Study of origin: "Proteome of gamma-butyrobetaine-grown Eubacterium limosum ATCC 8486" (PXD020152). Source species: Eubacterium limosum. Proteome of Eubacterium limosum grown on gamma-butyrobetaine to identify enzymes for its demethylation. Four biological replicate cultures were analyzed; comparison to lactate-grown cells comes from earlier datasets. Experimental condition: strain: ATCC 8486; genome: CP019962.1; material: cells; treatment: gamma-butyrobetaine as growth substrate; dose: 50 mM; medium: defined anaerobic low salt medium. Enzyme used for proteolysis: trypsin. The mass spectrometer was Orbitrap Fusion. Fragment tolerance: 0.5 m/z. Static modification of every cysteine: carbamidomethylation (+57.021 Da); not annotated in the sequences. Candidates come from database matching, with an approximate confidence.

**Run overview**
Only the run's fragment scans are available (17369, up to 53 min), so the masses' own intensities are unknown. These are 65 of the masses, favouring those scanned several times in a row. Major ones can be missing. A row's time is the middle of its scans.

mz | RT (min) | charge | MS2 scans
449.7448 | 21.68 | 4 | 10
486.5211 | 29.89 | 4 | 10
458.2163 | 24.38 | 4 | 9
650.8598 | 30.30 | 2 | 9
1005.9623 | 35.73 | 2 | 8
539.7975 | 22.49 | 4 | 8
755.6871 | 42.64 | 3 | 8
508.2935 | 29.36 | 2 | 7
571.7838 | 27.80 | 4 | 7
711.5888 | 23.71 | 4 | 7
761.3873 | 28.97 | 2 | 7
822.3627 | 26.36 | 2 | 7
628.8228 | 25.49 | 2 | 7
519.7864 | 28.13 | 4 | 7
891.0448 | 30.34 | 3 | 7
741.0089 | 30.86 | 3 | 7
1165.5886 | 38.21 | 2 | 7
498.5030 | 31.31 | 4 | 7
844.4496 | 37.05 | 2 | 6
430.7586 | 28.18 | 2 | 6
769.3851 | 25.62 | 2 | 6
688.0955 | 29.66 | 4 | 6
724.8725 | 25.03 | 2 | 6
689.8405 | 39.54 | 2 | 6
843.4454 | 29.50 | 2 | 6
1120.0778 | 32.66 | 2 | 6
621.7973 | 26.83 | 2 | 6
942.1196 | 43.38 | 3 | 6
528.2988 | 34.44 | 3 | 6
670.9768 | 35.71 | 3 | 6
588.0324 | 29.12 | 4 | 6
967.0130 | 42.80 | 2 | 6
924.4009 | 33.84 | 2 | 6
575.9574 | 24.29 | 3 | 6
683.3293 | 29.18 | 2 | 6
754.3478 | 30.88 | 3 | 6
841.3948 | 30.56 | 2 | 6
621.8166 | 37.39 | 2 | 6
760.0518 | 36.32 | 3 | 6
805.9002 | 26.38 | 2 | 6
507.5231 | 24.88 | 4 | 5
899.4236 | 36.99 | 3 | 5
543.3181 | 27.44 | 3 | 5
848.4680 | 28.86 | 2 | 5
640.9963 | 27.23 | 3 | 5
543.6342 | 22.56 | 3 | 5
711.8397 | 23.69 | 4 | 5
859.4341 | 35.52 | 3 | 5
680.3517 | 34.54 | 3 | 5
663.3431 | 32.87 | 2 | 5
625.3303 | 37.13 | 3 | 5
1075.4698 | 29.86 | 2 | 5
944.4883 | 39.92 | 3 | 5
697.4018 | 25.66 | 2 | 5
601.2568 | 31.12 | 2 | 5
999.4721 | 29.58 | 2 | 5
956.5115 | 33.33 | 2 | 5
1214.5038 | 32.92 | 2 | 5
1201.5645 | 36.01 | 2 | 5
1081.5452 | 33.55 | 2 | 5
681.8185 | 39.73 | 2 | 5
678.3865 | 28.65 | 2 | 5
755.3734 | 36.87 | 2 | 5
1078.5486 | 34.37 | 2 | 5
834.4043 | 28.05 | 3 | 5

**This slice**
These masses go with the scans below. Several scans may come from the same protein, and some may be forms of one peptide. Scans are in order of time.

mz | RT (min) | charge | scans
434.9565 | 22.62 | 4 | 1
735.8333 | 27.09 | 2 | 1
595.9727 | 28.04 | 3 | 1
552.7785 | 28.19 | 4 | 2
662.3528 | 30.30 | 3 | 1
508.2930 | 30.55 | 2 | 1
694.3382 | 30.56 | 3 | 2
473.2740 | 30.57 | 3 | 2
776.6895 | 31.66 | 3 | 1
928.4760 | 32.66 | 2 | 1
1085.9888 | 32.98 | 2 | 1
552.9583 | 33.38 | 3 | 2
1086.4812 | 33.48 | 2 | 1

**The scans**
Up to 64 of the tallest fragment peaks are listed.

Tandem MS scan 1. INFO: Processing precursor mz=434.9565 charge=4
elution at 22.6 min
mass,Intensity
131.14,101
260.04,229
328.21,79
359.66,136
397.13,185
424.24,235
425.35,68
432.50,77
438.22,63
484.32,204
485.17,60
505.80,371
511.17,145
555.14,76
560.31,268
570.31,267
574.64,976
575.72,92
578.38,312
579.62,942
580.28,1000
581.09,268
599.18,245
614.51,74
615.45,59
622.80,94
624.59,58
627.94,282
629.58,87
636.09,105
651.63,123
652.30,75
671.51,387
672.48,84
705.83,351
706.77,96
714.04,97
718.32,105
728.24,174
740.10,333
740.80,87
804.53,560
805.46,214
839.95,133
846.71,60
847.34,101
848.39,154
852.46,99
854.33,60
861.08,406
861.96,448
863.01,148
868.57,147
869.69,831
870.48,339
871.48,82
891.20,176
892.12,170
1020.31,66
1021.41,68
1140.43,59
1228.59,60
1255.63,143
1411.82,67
Ion assignments: no ion series assigned
Best hit: unidentified

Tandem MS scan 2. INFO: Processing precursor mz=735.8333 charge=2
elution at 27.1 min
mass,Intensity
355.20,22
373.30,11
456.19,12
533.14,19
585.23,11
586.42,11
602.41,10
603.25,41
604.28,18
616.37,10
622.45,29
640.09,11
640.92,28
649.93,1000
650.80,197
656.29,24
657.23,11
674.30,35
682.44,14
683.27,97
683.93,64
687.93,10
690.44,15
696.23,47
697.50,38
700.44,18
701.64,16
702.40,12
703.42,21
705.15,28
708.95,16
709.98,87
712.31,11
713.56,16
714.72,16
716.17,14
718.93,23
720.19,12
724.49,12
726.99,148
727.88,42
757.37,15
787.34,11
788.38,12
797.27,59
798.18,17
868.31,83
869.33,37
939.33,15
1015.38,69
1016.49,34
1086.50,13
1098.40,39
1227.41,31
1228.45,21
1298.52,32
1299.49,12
Ion assignments:
355.20	y3-H2O
603.25	b6
604.28	b6 iso1
640.92	y11-H2O++
649.93	y11++
656.29	b7-H2O
657.23	b7-H2O iso1
674.30	b7
696.23	y5
726.99	precursor-H2O++
797.27	y6
798.18	y6 iso1
868.31	y7
869.33	y7 iso1
1015.38	y8
1016.49	y8 iso1
1098.40	b10
1227.41	b11
1228.45	b11 iso1
1298.52	y11
1299.49	y11 iso1
Best hit: ATPDAFATYCEPK (confidence 0.99)
Protein: Glutamine synthetase III (B2M23_05635, A0AAC9W2J9)

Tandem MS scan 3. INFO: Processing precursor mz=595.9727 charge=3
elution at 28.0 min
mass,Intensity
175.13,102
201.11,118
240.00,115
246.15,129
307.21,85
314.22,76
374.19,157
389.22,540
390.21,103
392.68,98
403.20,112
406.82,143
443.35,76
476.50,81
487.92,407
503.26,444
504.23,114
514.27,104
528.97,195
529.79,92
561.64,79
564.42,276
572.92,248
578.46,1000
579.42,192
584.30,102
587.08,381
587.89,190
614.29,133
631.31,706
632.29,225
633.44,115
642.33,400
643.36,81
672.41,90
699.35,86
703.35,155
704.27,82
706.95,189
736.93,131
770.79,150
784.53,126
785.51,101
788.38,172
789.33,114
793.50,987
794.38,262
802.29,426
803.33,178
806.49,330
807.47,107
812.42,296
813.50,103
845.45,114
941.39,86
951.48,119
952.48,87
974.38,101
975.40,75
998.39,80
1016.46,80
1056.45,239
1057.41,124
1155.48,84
Ion assignments:
175.13	y1
201.11	b2
246.15	y2
314.22	b3
374.19	y3
406.82	b8++
443.35	b4
487.92	y8++
503.26	y4
504.23	y4 iso1
514.27	b5
528.97	b10++
572.92	y10++
578.46	b11++
614.29	y5-NH3 or a6
631.31	y5
632.29	y5 iso1
642.33	b6 or b12++
672.41	y12++
699.35	b7
706.95	b13++
736.93	y13++
770.79	b14++
793.50	y14++
806.49	b15++
812.42	b8
813.50	b8 iso1
845.45	y7
941.39	b9
974.38	y8
975.40	y8 iso1
1056.45	b10
1057.41	b10 iso1
1155.48	b11
Best hit: TVIEAQGIEDVQEQAR (confidence 0.99)
Protein: Glutamine synthetase III (B2M23_05635, A0AAC9W2J9)

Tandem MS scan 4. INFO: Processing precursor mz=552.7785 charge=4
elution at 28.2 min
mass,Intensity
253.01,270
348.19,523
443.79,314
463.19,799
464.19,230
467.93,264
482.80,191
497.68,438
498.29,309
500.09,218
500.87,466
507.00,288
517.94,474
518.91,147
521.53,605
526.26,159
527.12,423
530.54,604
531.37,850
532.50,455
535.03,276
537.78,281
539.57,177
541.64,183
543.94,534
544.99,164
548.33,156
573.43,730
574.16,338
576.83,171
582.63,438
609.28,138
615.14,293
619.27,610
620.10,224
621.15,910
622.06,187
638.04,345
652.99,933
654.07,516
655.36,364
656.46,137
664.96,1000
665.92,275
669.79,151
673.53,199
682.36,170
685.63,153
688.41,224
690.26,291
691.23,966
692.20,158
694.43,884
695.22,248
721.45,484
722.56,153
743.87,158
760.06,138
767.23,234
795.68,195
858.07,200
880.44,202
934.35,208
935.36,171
Ion assignments:
253.01	b2
348.19	y4
443.79	y13+++
463.19	y5
464.19	y5 iso1
467.93	y10++
548.33	precursor-H2O++++
619.27	y7
620.10	y7 iso1
621.15	b16+++
638.04	b10++
652.99	y18+++
664.96	y13++
690.26	y8
691.23	y19+++
721.45	y14++
760.06	b12++
767.23	b6
795.68	b13++
858.07	y16++
880.44	b7
934.35	y10
Best hit: HDLQCLLHEKPFAGVN(deam)GSGK (confidence 0.95)
Protein: Glutamine synthetase III (B2M23_05635, A0AAC9W2J9)

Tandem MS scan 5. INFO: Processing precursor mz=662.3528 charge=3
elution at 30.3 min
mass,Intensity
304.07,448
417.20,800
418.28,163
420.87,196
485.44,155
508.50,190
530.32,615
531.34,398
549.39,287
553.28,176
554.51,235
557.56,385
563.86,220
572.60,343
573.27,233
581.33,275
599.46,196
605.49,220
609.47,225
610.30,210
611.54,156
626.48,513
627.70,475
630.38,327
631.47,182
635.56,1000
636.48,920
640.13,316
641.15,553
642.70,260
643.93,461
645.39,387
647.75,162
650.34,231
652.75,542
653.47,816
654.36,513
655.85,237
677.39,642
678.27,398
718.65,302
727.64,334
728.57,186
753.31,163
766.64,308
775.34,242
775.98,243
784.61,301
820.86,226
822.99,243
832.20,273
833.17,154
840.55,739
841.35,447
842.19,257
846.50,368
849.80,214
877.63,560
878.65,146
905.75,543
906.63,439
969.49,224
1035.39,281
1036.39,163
Ion assignments:
304.07	y2
417.20	y3
418.28	y3 iso1
420.87	y6++
485.44	y7++
508.50	b10++
530.32	y4
549.39	y8++
563.86	b11-H2O++
573.27	b11++
630.38	b6
677.39	y5
784.61	b14++
840.55	y6
841.35	y6 iso1
905.75	b16++
969.49	y7
Best hit: KVTTTVGAEQEYFLIER picked at isotope +1 (confidence 0.99)
Protein: Glutamine synthetase III (B2M23_05635, A0AAC9W2J9)

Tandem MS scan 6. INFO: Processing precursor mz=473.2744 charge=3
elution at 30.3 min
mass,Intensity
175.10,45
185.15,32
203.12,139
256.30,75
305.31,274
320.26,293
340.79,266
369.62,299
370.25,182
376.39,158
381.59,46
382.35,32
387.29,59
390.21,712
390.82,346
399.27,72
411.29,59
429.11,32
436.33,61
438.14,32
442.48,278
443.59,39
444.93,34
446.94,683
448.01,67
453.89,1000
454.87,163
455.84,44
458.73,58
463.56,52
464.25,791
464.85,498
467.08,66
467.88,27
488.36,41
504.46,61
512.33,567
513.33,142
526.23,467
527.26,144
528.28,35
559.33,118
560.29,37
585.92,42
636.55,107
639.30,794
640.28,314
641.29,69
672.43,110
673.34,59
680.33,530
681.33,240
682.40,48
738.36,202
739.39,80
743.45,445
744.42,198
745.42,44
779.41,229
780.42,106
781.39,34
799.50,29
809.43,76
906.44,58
Ion assignments:
305.31	b5++
320.26	y5++
340.79	b6++
369.62	y6++
390.21	b7++
399.27	b3
411.29	y3
446.94	b8++
453.89	y8++
504.46	b9++
512.33	b4
513.33	b4 iso1
526.23	y4
527.26	y4 iso1
585.92	b10++
636.55	b11++
639.30	y5
640.28	y5 iso1
680.33	b6
681.33	b6 iso1
738.36	y6
739.39	y6 iso1
779.41	b7
780.42	b7 iso1
809.43	y7
906.44	y8
Best hit: REILPAVLDYTK (confidence 0.99)
Protein: Glutamine synthetase III (B2M23_05635, A0AAC9W2J9)

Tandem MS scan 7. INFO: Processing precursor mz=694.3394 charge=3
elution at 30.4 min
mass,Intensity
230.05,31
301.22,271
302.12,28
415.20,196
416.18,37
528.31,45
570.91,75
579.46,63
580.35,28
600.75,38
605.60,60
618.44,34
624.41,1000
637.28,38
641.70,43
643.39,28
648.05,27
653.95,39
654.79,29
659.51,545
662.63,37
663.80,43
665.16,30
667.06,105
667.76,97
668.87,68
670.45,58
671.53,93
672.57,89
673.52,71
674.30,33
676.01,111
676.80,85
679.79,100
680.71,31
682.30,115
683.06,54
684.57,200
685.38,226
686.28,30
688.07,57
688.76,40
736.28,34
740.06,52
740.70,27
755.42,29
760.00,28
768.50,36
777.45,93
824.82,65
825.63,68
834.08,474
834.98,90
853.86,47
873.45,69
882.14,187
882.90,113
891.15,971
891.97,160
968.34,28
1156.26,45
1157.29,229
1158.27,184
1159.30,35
Ion assignments:
301.22	y3
415.20	y4
416.18	y4 iso1
528.31	y5
579.46	y11++
624.41	y6-NH3
663.80	b12++
736.28	b6
755.42	y7
777.45	b14++
834.08	b15++
882.14	b16-H2O++
891.15	b16++
Best hit: HNNWALSTDTGENLLNPGK (confidence 0.99)
Protein: Glutamine synthetase III (B2M23_05635, A0AAC9W2J9)

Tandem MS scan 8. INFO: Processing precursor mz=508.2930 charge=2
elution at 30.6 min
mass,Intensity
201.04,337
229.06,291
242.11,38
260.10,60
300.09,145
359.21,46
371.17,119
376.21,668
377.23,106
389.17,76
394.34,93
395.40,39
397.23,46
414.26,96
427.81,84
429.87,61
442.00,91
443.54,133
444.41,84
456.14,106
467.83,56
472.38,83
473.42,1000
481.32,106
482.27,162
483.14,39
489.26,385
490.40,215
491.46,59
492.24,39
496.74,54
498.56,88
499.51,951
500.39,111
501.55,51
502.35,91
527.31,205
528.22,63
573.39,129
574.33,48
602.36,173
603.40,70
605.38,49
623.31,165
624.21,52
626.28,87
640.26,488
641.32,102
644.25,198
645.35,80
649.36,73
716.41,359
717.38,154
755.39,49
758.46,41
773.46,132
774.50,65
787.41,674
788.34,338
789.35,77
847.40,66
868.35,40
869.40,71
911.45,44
Ion assignments:
201.04	a2
229.06	b2
300.09	b3
376.21	y3
377.23	y3 iso1
394.34	y7++
397.23	b4-NH3
414.26	b4
489.26	y4
499.51	precursor-H2O++
527.31	b5
528.22	b5 iso1
602.36	y5
603.40	y5 iso1
623.31	b6-NH3
624.21	b6-NH3 iso1
640.26	b6
641.32	b6 iso1
716.41	y6
717.38	y6 iso1
787.41	y7
788.34	y7 iso1
869.40	b8
Best hit: DLANILTQK (confidence 0.99)
Protein: Glutamine synthetase III (B2M23_05635, A0AAC9W2J9)

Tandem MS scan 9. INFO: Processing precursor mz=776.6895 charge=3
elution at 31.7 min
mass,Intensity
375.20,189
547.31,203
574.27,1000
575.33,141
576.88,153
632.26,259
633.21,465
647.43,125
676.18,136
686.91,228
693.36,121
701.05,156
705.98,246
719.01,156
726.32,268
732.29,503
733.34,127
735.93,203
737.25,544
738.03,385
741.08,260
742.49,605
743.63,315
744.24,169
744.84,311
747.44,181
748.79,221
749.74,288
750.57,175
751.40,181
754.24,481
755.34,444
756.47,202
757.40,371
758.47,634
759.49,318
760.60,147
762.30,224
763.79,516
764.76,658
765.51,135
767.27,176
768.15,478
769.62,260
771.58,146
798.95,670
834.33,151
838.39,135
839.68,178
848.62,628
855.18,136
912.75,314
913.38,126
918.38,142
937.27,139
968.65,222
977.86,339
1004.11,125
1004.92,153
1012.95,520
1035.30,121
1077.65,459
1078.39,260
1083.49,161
Ion assignments:
375.20	y3
576.88	b10++
632.26	y10++ or b11-H2O++
633.21	y5
705.98	b12++
732.29	y6
733.34	y6 iso1
798.95	b13++
848.62	b14++
912.75	b15++
918.38	y7
977.86	b16++
1004.11	b17-H2O++
1012.95	b17++
1077.65	b18++
Best hit: RVVFN(deam)GNNYSEEWVEEAER (confidence 0.55); RVVFNGNN(deam)YSEEWVEEAER (confidence 0.20); RVVFNGN(deam)NYSEEWVEEAER (confidence 0.10)
Protein: Glutamine synthetase III (B2M23_05635, A0AAC9W2J9)

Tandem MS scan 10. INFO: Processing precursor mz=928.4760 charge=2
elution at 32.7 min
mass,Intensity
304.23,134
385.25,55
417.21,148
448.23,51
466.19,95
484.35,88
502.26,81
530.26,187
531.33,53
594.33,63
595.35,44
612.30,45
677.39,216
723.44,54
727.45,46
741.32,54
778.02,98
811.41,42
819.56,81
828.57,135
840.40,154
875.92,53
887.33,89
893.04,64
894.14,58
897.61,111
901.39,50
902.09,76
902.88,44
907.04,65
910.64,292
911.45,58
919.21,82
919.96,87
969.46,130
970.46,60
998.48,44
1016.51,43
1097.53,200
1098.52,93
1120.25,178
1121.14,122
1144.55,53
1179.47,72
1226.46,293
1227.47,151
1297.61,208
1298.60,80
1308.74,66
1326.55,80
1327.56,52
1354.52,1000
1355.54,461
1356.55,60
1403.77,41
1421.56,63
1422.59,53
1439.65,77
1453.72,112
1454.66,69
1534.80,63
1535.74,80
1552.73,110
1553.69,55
Ion assignments:
304.23	y2
385.25	b4-H2O
417.21	y3
484.35	b5-H2O
502.26	b5
530.26	y4
612.30	b7-H2O
677.39	y5
727.45	y12++
741.32	b8-H2O
778.02	y13++
819.56	y14-H2O++
828.57	y14++
840.40	y6
887.33	b9
919.21	precursor-H2O++
969.46	y7
970.46	y7 iso1
998.48	b10-H2O
1016.51	b10
1097.53	y8
1098.52	y8 iso1
1179.47	b11
1226.46	y9
1227.47	y9 iso1
1297.61	y10
1298.60	y10 iso1
1326.55	b12
1327.56	b12 iso1
1354.52	y11
1355.54	y11 iso1
1421.56	b13-H2O
1439.65	b13
1453.72	y12
1454.66	y12 iso1
1534.80	b14-H2O
1535.74	b14-NH3
1552.73	b14
1553.69	b14 iso1
Best hit: VTTTVGAEQEYFLIER (confidence 0.99)
Protein: Glutamine synthetase III (B2M23_05635, A0AAC9W2J9)

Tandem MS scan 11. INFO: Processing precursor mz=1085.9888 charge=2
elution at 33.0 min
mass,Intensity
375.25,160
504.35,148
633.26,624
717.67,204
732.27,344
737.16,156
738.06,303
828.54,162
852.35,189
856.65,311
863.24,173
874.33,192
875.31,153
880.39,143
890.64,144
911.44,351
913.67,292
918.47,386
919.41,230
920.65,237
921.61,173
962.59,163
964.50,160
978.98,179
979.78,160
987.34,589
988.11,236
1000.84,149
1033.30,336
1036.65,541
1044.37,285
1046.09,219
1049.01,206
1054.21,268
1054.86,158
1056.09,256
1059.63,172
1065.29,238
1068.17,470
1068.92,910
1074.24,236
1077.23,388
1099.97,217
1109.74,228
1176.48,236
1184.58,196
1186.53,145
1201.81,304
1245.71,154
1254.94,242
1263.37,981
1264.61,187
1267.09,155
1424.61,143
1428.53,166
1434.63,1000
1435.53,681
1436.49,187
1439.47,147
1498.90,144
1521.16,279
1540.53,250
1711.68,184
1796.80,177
Ion assignments:
375.25	y3
504.35	y4
633.26	y5
732.27	y6
856.65	y14++
880.39	a8
918.47	y7
919.41	y7 iso1
987.34	y16++
1036.65	y17++
1077.23	precursor-H2O++
1176.48	y9
1263.37	y10
1439.47	b12
1540.53	y12
1711.68	y14
1796.80	b15
Best hit: VVFNGNNYSEEWVEEAER (confidence 0.99)
Protein: Glutamine synthetase III (B2M23_05635, A0AAC9W2J9)

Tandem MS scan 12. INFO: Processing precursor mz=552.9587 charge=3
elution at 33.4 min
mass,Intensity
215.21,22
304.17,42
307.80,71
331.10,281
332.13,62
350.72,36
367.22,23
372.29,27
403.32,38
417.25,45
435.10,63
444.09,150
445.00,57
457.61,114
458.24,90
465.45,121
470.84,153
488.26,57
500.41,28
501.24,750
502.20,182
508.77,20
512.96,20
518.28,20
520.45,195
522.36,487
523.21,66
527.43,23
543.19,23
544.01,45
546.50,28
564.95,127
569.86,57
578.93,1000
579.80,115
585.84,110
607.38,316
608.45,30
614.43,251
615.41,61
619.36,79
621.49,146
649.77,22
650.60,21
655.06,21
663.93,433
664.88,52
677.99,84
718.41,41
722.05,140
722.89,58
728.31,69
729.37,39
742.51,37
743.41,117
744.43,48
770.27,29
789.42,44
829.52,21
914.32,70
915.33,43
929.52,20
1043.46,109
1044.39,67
Ion assignments:
331.10	y3
372.29	y7++
444.09	y4
445.00	y4 iso1
457.61	b7++
465.45	y8++
501.24	y5
502.20	y5 iso1
522.36	b8++
578.93	b9++
607.38	b10++
614.43	y6
615.41	y6 iso1
663.93	b11++
722.05	y12++
728.31	b6
729.37	b6 iso1
743.41	y7
744.43	y7 iso1
914.32	b7
915.33	b7 iso1
929.52	y8
1043.46	b8
1044.39	b8 iso1
Best hit: DVDRELWELGIPSK (confidence 0.99)
Protein: Glutamine synthetase III (B2M23_05635, A0AAC9W2J9)

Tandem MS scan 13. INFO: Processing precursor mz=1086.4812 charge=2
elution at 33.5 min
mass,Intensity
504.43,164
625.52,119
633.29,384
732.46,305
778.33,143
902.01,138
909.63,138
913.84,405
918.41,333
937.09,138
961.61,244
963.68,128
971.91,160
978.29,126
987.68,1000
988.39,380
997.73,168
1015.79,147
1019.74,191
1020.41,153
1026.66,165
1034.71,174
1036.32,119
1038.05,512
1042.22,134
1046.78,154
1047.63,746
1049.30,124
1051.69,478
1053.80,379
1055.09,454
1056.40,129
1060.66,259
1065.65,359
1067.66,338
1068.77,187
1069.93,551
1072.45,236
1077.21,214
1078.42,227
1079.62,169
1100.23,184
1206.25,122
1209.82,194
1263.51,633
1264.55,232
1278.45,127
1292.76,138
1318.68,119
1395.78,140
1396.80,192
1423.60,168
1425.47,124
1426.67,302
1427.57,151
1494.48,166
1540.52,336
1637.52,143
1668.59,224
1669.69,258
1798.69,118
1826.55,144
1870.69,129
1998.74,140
Relative to scan 11, the neutral mass is about 0.98 Da heavier. Shared peaks include that scan's y4, y5, y6, y7, y10, y12 and y16++.
Ion assignments:
504.43	y4
633.29	y5
732.46	y6
909.63	b8
913.84	y15++
918.41	y7
978.29	b9-H2O or y16-H2O++
987.68	y16++
1047.63	y8
1263.51	y10
1264.55	y10 iso1
1423.60	b12-NH3
1426.67	y11
1427.57	y11 iso1
1540.52	y12
1668.59	b14
1669.69	b14 iso1
1826.55	y15
Best hit: VVFN(deam)GNNYSEEWVEEAER (confidence 0.75); VVFNGN(deam)NYSEEWVEEAER (confidence 0.20)
Protein: Glutamine synthetase III (B2M23_05635, A0AAC9W2J9)

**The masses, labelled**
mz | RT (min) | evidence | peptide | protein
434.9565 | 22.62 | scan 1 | unknown | -
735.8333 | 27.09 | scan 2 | ATPDAFATYCEPK | Glutamine synthetase III (A0AAC9W2J9)
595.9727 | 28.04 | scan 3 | TVIEAQGIEDVQEQAR | Glutamine synthetase III (A0AAC9W2J9)
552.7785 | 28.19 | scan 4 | HDLQCLLHEKPFAGVN(deam)GSGK | Glutamine synthetase III (A0AAC9W2J9)
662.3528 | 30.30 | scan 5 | KVTTTVGAEQEYFLIER picked at isotope +1 | Glutamine synthetase III (A0AAC9W2J9)
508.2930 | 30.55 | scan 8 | DLANILTQK | Glutamine synthetase III (A0AAC9W2J9)
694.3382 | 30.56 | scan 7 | HNNWALSTDTGENLLNPGK | Glutamine synthetase III (A0AAC9W2J9)
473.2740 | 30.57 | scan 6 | REILPAVLDYTK | Glutamine synthetase III (A0AAC9W2J9)
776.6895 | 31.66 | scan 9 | RVVFN(deam)GNNYSEEWVEEAER (site uncertain) | Glutamine synthetase III (A0AAC9W2J9)
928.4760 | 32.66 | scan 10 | VTTTVGAEQEYFLIER | Glutamine synthetase III (A0AAC9W2J9)
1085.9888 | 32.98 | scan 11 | VVFNGNNYSEEWVEEAER | Glutamine synthetase III (A0AAC9W2J9)
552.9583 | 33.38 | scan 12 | DVDRELWELGIPSK | Glutamine synthetase III (A0AAC9W2J9)
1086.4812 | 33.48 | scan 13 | VVFN(deam)GNNYSEEWVEEAER (site uncertain) | Glutamine synthetase III (A0AAC9W2J9)

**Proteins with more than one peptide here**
- Scans 2, 3, 4, 5, 6, 7, 8, 9, 10, 11, 12 and 13: 11 peptides of Glutamine synthetase III (B2M23_05635, A0AAC9W2J9). These scans cover residues 195-211, 256-269, 310-348, 512-530, 538-550, 594-614 and 650-665 of its 706 residues.